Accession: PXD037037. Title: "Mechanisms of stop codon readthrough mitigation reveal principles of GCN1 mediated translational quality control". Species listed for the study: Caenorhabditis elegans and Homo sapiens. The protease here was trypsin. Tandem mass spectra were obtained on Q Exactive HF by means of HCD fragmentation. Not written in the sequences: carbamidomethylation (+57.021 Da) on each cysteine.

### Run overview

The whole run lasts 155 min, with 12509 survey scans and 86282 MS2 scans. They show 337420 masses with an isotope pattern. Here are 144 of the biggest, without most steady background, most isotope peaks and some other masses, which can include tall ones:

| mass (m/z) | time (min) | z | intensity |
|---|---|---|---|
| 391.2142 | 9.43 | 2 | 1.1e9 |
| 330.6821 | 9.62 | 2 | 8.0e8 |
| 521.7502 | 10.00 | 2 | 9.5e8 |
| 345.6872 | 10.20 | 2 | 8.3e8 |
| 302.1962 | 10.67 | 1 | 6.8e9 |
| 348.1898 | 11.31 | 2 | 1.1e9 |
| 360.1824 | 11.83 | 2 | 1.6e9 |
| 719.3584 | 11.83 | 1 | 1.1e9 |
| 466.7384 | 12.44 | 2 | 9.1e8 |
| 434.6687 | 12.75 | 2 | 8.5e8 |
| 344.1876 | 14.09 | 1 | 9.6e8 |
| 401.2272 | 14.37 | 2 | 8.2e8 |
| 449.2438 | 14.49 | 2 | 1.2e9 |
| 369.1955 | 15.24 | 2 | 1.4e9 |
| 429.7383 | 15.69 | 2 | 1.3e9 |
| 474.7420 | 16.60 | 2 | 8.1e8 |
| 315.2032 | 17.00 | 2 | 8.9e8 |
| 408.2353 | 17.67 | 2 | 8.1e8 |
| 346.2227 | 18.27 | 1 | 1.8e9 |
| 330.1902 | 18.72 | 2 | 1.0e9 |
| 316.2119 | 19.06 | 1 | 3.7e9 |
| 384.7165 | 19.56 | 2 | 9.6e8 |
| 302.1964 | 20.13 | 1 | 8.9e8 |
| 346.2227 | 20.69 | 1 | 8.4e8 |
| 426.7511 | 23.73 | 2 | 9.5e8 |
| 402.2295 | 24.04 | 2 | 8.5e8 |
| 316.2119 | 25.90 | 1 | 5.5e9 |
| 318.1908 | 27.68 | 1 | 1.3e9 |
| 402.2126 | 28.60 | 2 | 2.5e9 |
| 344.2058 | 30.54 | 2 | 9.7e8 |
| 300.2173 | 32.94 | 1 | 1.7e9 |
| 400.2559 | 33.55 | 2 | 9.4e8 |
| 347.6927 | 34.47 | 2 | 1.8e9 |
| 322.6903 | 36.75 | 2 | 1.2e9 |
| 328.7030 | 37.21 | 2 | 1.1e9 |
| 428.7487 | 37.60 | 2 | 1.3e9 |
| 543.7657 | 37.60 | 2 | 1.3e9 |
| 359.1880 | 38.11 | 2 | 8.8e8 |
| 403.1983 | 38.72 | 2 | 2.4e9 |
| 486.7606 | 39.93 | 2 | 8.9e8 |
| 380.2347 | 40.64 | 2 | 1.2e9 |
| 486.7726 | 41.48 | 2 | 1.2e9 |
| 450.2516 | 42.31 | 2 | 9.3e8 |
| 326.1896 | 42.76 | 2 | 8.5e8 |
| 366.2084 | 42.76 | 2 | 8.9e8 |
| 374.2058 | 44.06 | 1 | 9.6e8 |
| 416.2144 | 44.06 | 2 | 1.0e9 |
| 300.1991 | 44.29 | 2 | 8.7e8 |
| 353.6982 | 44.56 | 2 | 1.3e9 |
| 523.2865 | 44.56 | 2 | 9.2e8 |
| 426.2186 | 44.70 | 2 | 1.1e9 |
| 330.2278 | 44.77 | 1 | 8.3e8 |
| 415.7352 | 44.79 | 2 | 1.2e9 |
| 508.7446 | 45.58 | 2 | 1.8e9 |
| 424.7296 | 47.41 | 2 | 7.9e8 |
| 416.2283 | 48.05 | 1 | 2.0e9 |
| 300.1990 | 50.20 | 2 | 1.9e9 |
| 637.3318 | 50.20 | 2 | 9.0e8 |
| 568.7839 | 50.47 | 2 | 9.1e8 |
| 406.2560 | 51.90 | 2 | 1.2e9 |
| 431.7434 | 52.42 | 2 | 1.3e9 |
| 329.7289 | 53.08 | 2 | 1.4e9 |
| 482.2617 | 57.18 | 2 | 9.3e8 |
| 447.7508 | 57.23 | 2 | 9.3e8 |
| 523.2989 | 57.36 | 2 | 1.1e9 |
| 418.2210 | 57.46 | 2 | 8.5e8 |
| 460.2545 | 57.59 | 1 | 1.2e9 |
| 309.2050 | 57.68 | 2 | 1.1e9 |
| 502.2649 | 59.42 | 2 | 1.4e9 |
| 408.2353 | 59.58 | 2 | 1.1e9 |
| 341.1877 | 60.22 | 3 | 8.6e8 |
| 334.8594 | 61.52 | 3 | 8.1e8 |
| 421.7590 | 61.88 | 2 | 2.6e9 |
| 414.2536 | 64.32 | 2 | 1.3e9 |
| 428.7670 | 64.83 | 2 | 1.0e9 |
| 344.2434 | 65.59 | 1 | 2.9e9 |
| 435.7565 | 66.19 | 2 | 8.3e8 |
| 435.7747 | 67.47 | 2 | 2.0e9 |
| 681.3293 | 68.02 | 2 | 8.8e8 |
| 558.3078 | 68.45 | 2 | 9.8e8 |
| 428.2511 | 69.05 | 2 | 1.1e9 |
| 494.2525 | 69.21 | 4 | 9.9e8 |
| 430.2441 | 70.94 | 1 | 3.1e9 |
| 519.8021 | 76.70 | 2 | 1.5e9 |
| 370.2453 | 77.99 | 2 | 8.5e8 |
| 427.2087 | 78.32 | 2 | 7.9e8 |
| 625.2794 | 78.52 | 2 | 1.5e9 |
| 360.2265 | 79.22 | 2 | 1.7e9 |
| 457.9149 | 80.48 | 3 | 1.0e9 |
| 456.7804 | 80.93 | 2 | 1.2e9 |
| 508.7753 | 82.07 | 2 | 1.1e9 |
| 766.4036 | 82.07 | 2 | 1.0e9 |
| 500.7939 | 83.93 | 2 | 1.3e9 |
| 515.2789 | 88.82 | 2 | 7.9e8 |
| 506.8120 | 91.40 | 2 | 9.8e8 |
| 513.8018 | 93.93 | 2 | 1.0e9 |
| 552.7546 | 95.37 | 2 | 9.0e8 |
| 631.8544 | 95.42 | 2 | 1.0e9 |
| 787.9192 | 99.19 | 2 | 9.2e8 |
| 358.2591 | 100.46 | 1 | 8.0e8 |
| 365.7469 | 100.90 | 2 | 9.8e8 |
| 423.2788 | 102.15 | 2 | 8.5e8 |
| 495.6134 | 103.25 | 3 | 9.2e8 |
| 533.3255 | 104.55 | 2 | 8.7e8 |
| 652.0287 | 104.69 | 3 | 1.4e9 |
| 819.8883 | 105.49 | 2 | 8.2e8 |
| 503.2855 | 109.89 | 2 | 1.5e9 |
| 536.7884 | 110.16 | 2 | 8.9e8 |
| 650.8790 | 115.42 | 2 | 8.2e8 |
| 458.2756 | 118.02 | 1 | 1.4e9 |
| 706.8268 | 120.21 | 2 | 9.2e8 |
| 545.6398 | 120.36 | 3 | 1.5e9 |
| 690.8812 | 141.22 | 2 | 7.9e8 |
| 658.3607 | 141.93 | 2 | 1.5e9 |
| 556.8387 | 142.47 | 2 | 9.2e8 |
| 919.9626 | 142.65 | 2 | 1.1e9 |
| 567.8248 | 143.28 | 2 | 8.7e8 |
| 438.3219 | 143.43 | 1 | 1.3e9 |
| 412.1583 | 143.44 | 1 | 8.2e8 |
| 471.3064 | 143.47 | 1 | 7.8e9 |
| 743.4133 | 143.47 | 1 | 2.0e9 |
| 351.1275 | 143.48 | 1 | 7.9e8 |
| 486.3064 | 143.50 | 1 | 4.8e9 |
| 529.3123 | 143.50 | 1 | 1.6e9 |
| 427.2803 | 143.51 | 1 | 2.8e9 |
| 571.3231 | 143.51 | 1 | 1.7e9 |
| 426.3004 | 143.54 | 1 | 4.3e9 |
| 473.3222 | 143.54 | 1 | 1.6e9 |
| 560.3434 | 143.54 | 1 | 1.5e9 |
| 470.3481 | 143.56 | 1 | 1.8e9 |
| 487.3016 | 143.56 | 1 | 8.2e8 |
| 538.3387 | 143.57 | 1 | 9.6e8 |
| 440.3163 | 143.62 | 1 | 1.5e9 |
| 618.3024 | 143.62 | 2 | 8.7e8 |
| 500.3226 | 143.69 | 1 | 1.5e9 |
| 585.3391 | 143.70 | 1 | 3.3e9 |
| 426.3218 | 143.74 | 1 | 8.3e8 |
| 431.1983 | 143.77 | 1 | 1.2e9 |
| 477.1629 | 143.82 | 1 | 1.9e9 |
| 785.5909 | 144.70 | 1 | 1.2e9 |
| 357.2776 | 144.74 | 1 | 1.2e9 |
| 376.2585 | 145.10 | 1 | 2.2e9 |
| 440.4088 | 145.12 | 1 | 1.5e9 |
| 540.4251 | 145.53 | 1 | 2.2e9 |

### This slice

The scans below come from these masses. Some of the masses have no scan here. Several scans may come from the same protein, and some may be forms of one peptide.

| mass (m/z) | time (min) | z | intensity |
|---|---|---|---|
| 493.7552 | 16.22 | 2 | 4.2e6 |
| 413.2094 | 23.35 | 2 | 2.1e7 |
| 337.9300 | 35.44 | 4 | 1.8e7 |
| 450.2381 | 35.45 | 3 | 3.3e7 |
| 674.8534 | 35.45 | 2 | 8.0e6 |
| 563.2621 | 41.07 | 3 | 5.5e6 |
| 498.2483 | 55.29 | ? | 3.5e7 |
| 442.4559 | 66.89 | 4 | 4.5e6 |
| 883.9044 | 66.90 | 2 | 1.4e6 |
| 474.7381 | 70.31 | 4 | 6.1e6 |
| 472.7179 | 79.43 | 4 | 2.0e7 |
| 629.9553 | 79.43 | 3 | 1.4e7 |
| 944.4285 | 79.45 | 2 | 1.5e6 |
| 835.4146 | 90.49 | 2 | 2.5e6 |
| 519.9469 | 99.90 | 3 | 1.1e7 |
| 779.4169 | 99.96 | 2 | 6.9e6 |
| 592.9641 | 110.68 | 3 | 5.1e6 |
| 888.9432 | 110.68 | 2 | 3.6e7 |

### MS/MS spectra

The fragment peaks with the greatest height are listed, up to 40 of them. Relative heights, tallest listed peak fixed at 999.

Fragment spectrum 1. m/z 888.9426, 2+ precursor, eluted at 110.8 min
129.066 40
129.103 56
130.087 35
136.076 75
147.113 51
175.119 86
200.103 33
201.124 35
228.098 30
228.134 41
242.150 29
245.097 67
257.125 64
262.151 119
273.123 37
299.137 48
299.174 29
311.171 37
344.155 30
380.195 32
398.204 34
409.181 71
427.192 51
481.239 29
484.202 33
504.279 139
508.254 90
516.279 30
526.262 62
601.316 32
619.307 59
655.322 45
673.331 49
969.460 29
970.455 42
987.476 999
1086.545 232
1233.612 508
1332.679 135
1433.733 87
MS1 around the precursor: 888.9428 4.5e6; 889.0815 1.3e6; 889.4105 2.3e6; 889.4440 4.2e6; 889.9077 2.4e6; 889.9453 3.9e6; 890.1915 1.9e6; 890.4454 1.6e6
Candidate peptides:
1) GAAGSTVFVPAAEDIESR | 99%
Protein: Rootletin-like coiled-coil domain-containing protein (lfi-1, H2L0I4)
Assignments:
129.066 40 b2
129.103 56 unassigned
130.087 35 unassigned
136.076 75 unassigned
147.113 51 unassigned
175.119 86 y1
200.103 33 b3
201.124 35 internal TV
228.098 30 unassigned
228.134 41 unassigned
242.150 29 unassigned
245.097 67 unassigned
257.125 64 b4
262.151 119 y2
273.123 37 unassigned
299.137 48 unassigned
299.174 29 unassigned
311.171 37 unassigned
344.155 30 b5
380.195 32 unassigned
398.204 34 unassigned
409.181 71 unassigned
427.192 51 b6-H2O
481.239 29 unassigned
484.202 33 internal PAAED
504.279 139 y4
508.254 90 unassigned
516.279 30 unassigned
526.262 62 b7-H2O
601.316 32 unassigned
619.307 59 y5
655.322 45 unassigned
673.331 49 b8-H2O
969.460 29 y9-H2O
970.455 42 y9-NH3
987.476 999 y9
1086.545 232 y10
1233.612 508 y11
1332.679 135 y12
1433.733 87 y13

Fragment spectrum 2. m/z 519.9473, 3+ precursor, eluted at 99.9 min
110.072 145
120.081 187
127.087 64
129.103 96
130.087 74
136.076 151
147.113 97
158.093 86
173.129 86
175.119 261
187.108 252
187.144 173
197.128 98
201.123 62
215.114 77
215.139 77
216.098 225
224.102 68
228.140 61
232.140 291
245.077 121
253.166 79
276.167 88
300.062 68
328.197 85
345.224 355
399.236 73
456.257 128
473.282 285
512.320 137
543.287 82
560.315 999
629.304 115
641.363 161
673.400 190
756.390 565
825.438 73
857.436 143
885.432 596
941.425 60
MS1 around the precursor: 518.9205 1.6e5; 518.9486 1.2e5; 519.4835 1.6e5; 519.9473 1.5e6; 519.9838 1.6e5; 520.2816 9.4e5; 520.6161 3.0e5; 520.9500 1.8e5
Candidate peptides:
1) IRELEDELSQIGR | 99%
Protein: Rootletin-like coiled-coil domain-containing protein (lfi-1, H2L0I4)
Assignments:
110.072 145 unassigned
120.081 187 unassigned
127.087 64 b2-NH3++
129.103 96 unassigned
130.087 74 unassigned
136.076 151 unassigned
147.113 97 unassigned
158.093 86 y1-NH3
173.129 86 internal LS-CO
175.119 261 y1
187.108 252 unassigned
187.144 173 unassigned
197.128 98 unassigned
201.123 62 internal LS
215.114 77 y2-NH3
215.139 77 unassigned
216.098 225 internal SQ
224.102 68 unassigned
228.140 61 unassigned
232.140 291 y2
245.077 121 internal ED
253.166 79 b2-NH3
276.167 88 unassigned
300.062 68 unassigned
328.197 85 y3-NH3
345.224 355 y3
399.236 73 b3
456.257 128 y4-NH3
473.282 285 y4
512.320 137 b4
543.287 82 unassigned
560.315 999 y5
629.304 115 unassigned
641.363 161 b5
673.400 190 y6
756.390 565 b6
825.438 73 unassigned
857.436 143 a7
885.432 596 b7
941.425 60 unassigned

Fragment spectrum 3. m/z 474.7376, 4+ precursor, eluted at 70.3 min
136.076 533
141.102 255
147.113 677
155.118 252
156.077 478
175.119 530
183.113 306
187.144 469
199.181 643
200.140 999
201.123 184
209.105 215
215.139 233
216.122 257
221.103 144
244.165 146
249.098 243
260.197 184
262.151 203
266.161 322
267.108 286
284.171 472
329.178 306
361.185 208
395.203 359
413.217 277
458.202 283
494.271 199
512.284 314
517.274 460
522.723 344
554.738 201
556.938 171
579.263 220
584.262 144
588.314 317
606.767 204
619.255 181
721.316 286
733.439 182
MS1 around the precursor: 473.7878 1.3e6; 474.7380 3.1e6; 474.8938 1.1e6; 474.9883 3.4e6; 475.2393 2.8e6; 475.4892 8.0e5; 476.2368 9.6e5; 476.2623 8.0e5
Candidate peptides:
1) NILDRYHDDELVEHK | 90%
Protein: Rootletin-like coiled-coil domain-containing protein (lfi-1, H2L0I4)
Assignments:
136.076 533 Imm-Y
141.102 255 unassigned
147.113 677 y1
155.118 252 unassigned
156.077 478 unassigned
175.119 530 unassigned
183.113 306 unassigned
187.144 469 unassigned
199.181 643 unassigned
200.140 999 a2
201.123 184 unassigned
209.105 215 unassigned
215.139 233 unassigned
216.122 257 unassigned
221.103 144 unassigned
244.165 146 unassigned
249.098 243 unassigned
260.197 184 unassigned
262.151 203 unassigned
266.161 322 y2-H2O
267.108 286 unassigned
284.171 472 y2
329.178 306 unassigned
361.185 208 unassigned
395.203 359 y3-H2O
413.217 277 y3
458.202 283 unassigned
494.271 199 y4-H2O
512.284 314 y4
517.274 460 unassigned
522.723 344 unassigned
554.738 201 unassigned
556.938 171 y13+++
579.263 220 unassigned
584.262 144 unassigned
588.314 317 unassigned
606.767 204 unassigned
619.255 181 unassigned
721.316 286 unassigned
733.439 182 unassigned

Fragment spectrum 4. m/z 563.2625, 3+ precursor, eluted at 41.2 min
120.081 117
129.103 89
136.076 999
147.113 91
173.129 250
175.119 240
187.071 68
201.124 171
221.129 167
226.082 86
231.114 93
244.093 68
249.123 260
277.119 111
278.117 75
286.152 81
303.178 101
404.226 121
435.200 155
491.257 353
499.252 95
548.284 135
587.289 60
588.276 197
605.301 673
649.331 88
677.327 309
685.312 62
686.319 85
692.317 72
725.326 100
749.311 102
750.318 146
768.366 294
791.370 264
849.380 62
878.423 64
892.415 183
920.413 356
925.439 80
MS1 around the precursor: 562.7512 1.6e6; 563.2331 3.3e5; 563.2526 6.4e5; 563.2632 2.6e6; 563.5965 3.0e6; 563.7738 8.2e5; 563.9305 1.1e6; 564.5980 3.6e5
Candidate peptides:
1) YRDLENEYNSTQR | 99%
Protein: Rootletin-like coiled-coil domain-containing protein (lfi-1, H2L0I4)
Assignments:
120.081 117 unassigned
129.103 89 unassigned
136.076 999 Imm-Y
147.113 91 unassigned
173.129 250 unassigned
175.119 240 y1
187.071 68 unassigned
201.124 171 unassigned
221.129 167 unassigned
226.082 86 internal EN-H2O
231.114 93 unassigned
244.093 68 internal EN
249.123 260 unassigned
277.119 111 unassigned
278.117 75 internal YN
286.152 81 y2-NH3
303.178 101 y2
404.226 121 y3
435.200 155 b3
491.257 353 y4
499.252 95 unassigned
548.284 135 b4
587.289 60 y5-H2O
588.276 197 y5-NH3
605.301 673 y5
649.331 88 a5
677.327 309 b5
685.312 62 unassigned
686.319 85 unassigned
692.317 72 unassigned
725.326 100 unassigned
749.311 102 unassigned
750.318 146 unassigned
768.366 294 y6
791.370 264 b6
849.380 62 unassigned
878.423 64 unassigned
892.415 183 a7
920.413 356 b7
925.439 80 unassigned

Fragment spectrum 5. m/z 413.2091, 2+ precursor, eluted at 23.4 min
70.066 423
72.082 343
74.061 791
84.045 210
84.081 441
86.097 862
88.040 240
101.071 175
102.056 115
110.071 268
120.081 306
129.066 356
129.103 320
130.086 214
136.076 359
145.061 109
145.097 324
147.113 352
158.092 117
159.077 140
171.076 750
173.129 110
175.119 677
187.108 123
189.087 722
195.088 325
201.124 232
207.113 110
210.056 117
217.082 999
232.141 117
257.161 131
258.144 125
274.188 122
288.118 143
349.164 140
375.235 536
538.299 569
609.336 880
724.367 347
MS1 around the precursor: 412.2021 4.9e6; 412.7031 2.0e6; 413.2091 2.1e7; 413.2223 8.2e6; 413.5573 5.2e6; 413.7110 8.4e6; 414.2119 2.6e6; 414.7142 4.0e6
Candidate peptides:
1) TDAYTVR | 99%
Protein: Rootletin-like coiled-coil domain-containing protein (lfi-1, H2L0I4)
Assignments:
70.066 423 unassigned
72.082 343 Imm-V
74.061 791 a1
84.045 210 unassigned
84.081 441 unassigned
86.097 862 unassigned
88.040 240 Imm-D
101.071 175 unassigned
102.056 115 unassigned
110.071 268 unassigned
120.081 306 unassigned
129.066 356 unassigned
129.103 320 unassigned
130.086 214 unassigned
136.076 359 Imm-Y
145.061 109 unassigned
145.097 324 unassigned
147.113 352 unassigned
158.092 117 y1-NH3
159.077 140 unassigned
171.076 750 unassigned
173.129 110 internal TV-CO
175.119 677 y1
187.108 123 unassigned
189.087 722 a2
195.088 325 unassigned
201.124 232 internal TV
207.113 110 unassigned
210.056 117 unassigned
217.082 999 b2
232.141 117 unassigned
257.161 131 y2-NH3
258.144 125 unassigned
274.188 122 y2
288.118 143 b3
349.164 140 unassigned
375.235 536 y3
538.299 569 y4
609.336 880 y5
724.367 347 y6

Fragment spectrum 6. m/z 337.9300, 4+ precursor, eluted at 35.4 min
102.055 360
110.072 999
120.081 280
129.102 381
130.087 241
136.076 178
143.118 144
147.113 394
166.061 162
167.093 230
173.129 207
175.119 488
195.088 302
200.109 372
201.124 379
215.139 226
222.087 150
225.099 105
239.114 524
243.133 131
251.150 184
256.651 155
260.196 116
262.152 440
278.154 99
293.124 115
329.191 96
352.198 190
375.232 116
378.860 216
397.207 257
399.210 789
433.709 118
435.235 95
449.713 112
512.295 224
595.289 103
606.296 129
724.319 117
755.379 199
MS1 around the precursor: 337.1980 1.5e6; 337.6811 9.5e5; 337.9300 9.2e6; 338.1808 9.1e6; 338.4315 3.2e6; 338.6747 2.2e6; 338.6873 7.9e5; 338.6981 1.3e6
Candidate peptides:
1) ITHLENELHSR | 99%
Protein: Rootletin-like coiled-coil domain-containing protein (lfi-1, H2L0I4)
Assignments:
102.055 360 Imm-E
110.072 999 Imm-H
120.081 280 unassigned
129.102 381 unassigned
130.087 241 unassigned
136.076 178 unassigned
143.118 144 unassigned
147.113 394 unassigned
166.061 162 unassigned
167.093 230 unassigned
173.129 207 unassigned
175.119 488 y1
195.088 302 unassigned
200.109 372 y3++
201.124 379 unassigned
215.139 226 b2
222.087 150 unassigned
225.099 105 internal HS
239.114 524 internal TH
243.133 131 internal LE
251.150 184 internal HL
256.651 155 y4++
260.196 116 unassigned
262.152 440 y2
278.154 99 unassigned
293.124 115 unassigned
329.191 96 unassigned
352.198 190 b3
375.232 116 unassigned
378.860 216 y9+++
397.207 257 unassigned
399.210 789 y3
433.709 118 y7-H2O++
435.235 95 unassigned
449.713 112 unassigned
512.295 224 y4
595.289 103 unassigned
606.296 129 unassigned
724.319 117 unassigned
755.379 199 y6

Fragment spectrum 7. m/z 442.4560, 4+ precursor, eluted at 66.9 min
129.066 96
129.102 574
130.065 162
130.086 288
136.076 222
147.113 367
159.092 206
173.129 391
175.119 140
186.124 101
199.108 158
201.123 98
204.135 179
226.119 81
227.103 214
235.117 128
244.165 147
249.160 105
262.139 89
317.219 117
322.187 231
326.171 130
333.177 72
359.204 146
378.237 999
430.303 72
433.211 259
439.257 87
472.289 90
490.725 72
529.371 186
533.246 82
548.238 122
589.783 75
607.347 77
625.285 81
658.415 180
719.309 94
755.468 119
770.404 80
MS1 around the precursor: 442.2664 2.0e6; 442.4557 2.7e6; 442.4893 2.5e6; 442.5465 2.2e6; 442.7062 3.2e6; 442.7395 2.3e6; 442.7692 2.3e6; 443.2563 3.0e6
Candidate peptides:
1) IKDEWDDFRNDADK | 90%
Protein: Rootletin-like coiled-coil domain-containing protein (lfi-1, H2L0I4)
Assignments:
129.066 96 unassigned
129.102 574 y1-H2O
130.065 162 unassigned
130.086 288 y1-NH3
136.076 222 unassigned
147.113 367 y1
159.092 206 Imm-W
173.129 391 unassigned
175.119 140 unassigned
186.124 101 unassigned
199.108 158 unassigned
201.123 98 unassigned
204.135 179 unassigned
226.119 81 unassigned
227.103 214 unassigned
235.117 128 b4-NH3++
244.165 147 unassigned
249.160 105 unassigned
262.139 89 y2
317.219 117 unassigned
322.187 231 unassigned
326.171 130 unassigned
333.177 72 y3
359.204 146 unassigned
378.237 999 unassigned
430.303 72 unassigned
433.211 259 y7++
439.257 87 unassigned
472.289 90 unassigned
490.725 72 y8++
529.371 186 unassigned
533.246 82 internal DFRN
548.238 122 y9++
589.783 75 unassigned
607.347 77 unassigned
625.285 81 unassigned
658.415 180 unassigned
719.309 94 unassigned
755.468 119 unassigned
770.404 80 unassigned

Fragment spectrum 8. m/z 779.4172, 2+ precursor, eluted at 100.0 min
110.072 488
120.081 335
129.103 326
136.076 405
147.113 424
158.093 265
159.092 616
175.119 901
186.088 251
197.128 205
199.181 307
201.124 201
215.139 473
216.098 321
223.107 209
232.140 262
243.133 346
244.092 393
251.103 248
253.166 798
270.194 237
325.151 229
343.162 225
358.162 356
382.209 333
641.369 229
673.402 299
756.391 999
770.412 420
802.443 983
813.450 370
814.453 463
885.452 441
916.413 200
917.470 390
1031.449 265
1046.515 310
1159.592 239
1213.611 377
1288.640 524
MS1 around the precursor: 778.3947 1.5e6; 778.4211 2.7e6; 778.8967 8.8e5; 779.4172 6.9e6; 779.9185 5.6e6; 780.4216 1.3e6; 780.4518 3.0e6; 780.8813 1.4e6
Same neutral mass as scan 2, in a different charge state and at about the same time. Recurring here: scan 2's b5, b6, y1, y2 and y6.
Candidate peptides:
1) IRELEDELSQIGR | 99%
Protein: Rootletin-like coiled-coil domain-containing protein (lfi-1, H2L0I4)
Assignments:
110.072 488 unassigned
120.081 335 unassigned
129.103 326 unassigned
136.076 405 unassigned
147.113 424 unassigned
158.093 265 y1-NH3
159.092 616 unassigned
175.119 901 y1
186.088 251 unassigned
197.128 205 unassigned
199.181 307 unassigned
201.124 201 internal LS
215.139 473 internal EL-CO
216.098 321 internal SQ
223.107 209 unassigned
232.140 262 y2
243.133 346 internal EL
244.092 393 unassigned
251.103 248 unassigned
253.166 798 b2-NH3
270.194 237 b2
325.151 229 unassigned
343.162 225 unassigned
358.162 356 internal LED
382.209 333 b3-NH3
641.369 229 b5
673.402 299 y6
756.391 999 b6
770.412 420 parent-H2O++
802.443 983 y7
813.450 370 unassigned
814.453 463 unassigned
885.452 441 unassigned
916.413 200 unassigned
917.470 390 y8
1031.449 265 unassigned
1046.515 310 y9
1159.592 239 y10
1213.611 377 b10
1288.640 524 y11

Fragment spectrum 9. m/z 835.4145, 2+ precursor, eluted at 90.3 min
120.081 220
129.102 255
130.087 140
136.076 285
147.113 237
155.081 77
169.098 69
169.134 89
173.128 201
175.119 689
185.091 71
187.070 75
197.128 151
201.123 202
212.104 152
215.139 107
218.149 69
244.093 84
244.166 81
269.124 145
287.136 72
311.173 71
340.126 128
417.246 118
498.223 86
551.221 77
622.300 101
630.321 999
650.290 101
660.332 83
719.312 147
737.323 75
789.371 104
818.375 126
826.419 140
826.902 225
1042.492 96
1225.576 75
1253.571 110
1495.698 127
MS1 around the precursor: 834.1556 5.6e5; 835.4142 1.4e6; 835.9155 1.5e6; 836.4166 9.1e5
Candidate peptides:
1) (pyro)-QLADSLNRENELER | 90%
Protein: Rootletin-like coiled-coil domain-containing protein (lfi-1, H2L0I4)
Assignments:
120.081 220 unassigned
129.102 255 unassigned
130.087 140 unassigned
136.076 285 unassigned
147.113 237 unassigned
155.081 77 unassigned
169.098 69 unassigned
169.134 89 unassigned
173.128 201 internal SL-CO
175.119 689 y1
185.091 71 unassigned
187.070 75 internal AD
197.128 151 a2
201.123 202 internal SL
212.104 152 unassigned
215.139 107 unassigned
218.149 69 unassigned
244.093 84 internal EN
244.166 81 unassigned
269.124 145 unassigned
287.136 72 y2-NH3
311.173 71 unassigned
340.126 128 unassigned
417.246 118 y3
498.223 86 b5
551.221 77 unassigned
622.300 101 unassigned
630.321 999 y10++
650.290 101 unassigned
660.332 83 y5
719.312 147 unassigned
737.323 75 unassigned
789.371 104 y6
818.375 126 unassigned
826.419 140 unassigned
826.902 225 parent-NH3++
1042.492 96 y8-NH3
1225.576 75 a11
1253.571 110 b11
1495.698 127 b13

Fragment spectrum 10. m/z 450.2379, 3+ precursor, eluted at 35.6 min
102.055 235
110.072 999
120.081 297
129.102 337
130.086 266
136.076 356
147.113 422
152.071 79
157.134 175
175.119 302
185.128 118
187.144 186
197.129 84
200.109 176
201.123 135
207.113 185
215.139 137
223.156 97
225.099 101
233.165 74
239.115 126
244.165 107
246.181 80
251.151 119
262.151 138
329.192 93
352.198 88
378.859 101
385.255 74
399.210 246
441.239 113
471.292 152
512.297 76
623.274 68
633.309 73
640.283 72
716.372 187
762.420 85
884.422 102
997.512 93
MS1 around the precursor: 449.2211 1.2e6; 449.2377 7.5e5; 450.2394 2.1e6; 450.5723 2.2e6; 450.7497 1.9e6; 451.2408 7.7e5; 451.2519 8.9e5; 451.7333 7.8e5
Same neutral mass as scan 6, in a different charge state and at about the same time. Recurring here: that scan's b2, b3, y1, y2, y3, y3++, y4 and y9+++.
Candidate peptides:
1) ITHLENELHSR | 99%
Protein: Rootletin-like coiled-coil domain-containing protein (lfi-1, H2L0I4)
Assignments:
102.055 235 Imm-E
110.072 999 Imm-H
120.081 297 unassigned
129.102 337 unassigned
130.086 266 unassigned
136.076 356 unassigned
147.113 422 unassigned
152.071 79 unassigned
157.134 175 unassigned
175.119 302 y1
185.128 118 unassigned
187.144 186 a2
197.129 84 b2-H2O
200.109 176 y3++
201.123 135 unassigned
207.113 185 unassigned
215.139 137 b2
223.156 97 unassigned
225.099 101 unassigned
233.165 74 unassigned
239.115 126 unassigned
244.165 107 unassigned
246.181 80 unassigned
251.151 119 unassigned
262.151 138 y2
329.192 93 unassigned
352.198 88 b3
378.859 101 y9+++
385.255 74 unassigned
399.210 246 y3
441.239 113 unassigned
471.292 152 unassigned
512.297 76 y4
623.274 68 unassigned
633.309 73 unassigned
640.283 72 unassigned
716.372 187 unassigned
762.420 85 unassigned
884.422 102 y7
997.512 93 y8

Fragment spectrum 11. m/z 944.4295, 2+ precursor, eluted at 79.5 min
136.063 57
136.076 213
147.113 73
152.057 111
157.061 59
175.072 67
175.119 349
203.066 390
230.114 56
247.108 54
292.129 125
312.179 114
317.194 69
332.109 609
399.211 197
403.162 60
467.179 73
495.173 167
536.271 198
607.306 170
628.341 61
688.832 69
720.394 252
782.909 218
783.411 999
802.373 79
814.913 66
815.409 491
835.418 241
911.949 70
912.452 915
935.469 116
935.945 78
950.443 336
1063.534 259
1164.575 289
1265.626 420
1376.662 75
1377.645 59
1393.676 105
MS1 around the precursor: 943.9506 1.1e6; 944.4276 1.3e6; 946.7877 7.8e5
Candidate peptides:
1) SDEYQTTIDDLAHSHR | 99%
Protein: Rootletin-like coiled-coil domain-containing protein (lfi-1, H2L0I4)
Assignments:
136.063 57 unassigned
136.076 213 Imm-Y
147.113 73 unassigned
152.057 111 unassigned
157.061 59 unassigned
175.072 67 a2
175.119 349 y1
203.066 390 b2
230.114 56 internal QT
247.108 54 unassigned
292.129 125 internal YQ
312.179 114 y2
317.194 69 unassigned
332.109 609 b3
399.211 197 y3
403.162 60 unassigned
467.179 73 a4
495.173 167 b4
536.271 198 y4
607.306 170 y5
628.341 61 unassigned
688.832 69 y12-NH3++
720.394 252 y6
782.909 218 unassigned
783.411 999 unassigned
802.373 79 unassigned
814.913 66 unassigned
815.409 491 unassigned
835.418 241 y7
911.949 70 unassigned
912.452 915 unassigned
935.469 116 unassigned
935.945 78 unassigned
950.443 336 y8
1063.534 259 y9
1164.575 289 y10
1265.626 420 y11
1376.662 75 y12-NH3
1377.645 59 unassigned
1393.676 105 y12

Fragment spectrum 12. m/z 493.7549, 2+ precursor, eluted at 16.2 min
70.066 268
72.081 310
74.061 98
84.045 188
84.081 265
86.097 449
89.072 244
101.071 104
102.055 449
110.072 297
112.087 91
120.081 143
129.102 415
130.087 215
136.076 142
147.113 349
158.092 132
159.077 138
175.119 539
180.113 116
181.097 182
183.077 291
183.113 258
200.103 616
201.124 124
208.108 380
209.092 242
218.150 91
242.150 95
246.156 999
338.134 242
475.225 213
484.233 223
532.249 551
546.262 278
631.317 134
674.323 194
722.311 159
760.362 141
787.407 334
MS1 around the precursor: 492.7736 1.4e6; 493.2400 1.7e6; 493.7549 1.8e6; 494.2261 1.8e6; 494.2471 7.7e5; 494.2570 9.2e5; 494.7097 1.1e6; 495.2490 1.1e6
Candidate peptides:
1) AQLQAANDR | 99%
Protein: Rootletin-like coiled-coil domain-containing protein (lfi-1, H2L0I4)
Assignments:
70.066 268 unassigned
72.081 310 unassigned
74.061 98 unassigned
84.045 188 Imm-Q-NH3
84.081 265 unassigned
86.097 449 Imm-L/I
89.072 244 unassigned
101.071 104 Imm-Q
102.055 449 unassigned
110.072 297 unassigned
112.087 91 Imm-R-NH3
120.081 143 unassigned
129.102 415 unassigned
130.087 215 unassigned
136.076 142 unassigned
147.113 349 unassigned
158.092 132 y1-NH3
159.077 138 unassigned
175.119 539 y1
180.113 116 unassigned
181.097 182 unassigned
183.077 291 b2-NH3
183.113 258 unassigned
200.103 616 b2
201.124 124 unassigned
208.108 380 unassigned
209.092 242 unassigned
218.150 91 unassigned
242.150 95 unassigned
246.156 999 unassigned
338.134 242 unassigned
475.225 213 y4
484.233 223 unassigned
532.249 551 unassigned
546.262 278 y5
631.317 134 unassigned
674.323 194 y6
722.311 159 unassigned
760.362 141 unassigned
787.407 334 y7

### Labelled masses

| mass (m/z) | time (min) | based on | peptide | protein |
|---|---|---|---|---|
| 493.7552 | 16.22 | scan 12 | AQLQAANDR | lfi-1 |
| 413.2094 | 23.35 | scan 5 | TDAYTVR | lfi-1 |
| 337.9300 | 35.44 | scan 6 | ITHLENELHSR | lfi-1 |
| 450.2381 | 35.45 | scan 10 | ITHLENELHSR | lfi-1 |
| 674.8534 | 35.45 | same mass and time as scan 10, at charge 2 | ITHLENELHSR | lfi-1 |
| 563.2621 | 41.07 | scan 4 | YRDLENEYNSTQR | lfi-1 |
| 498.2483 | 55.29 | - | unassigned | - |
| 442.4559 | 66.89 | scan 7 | IKDEWDDFRNDADK | lfi-1 |
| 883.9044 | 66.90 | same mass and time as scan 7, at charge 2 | IKDEWDDFRNDADK | lfi-1 |
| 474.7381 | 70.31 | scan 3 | NILDRYHDDELVEHK | lfi-1 |
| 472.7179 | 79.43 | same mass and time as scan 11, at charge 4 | SDEYQTTIDDLAHSHR | lfi-1 |
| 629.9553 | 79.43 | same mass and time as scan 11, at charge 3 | SDEYQTTIDDLAHSHR | lfi-1 |
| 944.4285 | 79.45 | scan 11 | SDEYQTTIDDLAHSHR | lfi-1 |
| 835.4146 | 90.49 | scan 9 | (pyro)-QLADSLNRENELER | lfi-1 |
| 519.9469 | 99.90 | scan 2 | IRELEDELSQIGR | lfi-1 |
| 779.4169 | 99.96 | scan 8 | IRELEDELSQIGR | lfi-1 |
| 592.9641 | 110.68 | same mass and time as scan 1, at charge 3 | GAAGSTVFVPAAEDIESR | lfi-1 |
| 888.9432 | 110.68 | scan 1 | GAAGSTVFVPAAEDIESR | lfi-1 |

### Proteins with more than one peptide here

- Scans 1, 2, 3, 4, 5, 6, 7, 8, 9, 10, 11 and 12: 10 peptides of Rootletin-like coiled-coil domain-containing protein (lfi-1, H2L0I4). These scans cover residues 761-773, 915-925, 1070-1087, 1133-1147, 1173-1185, 1254-1267, 1286-1299, 1306-1312, 1327-1335 and 1529-1544 of its 2392 residues.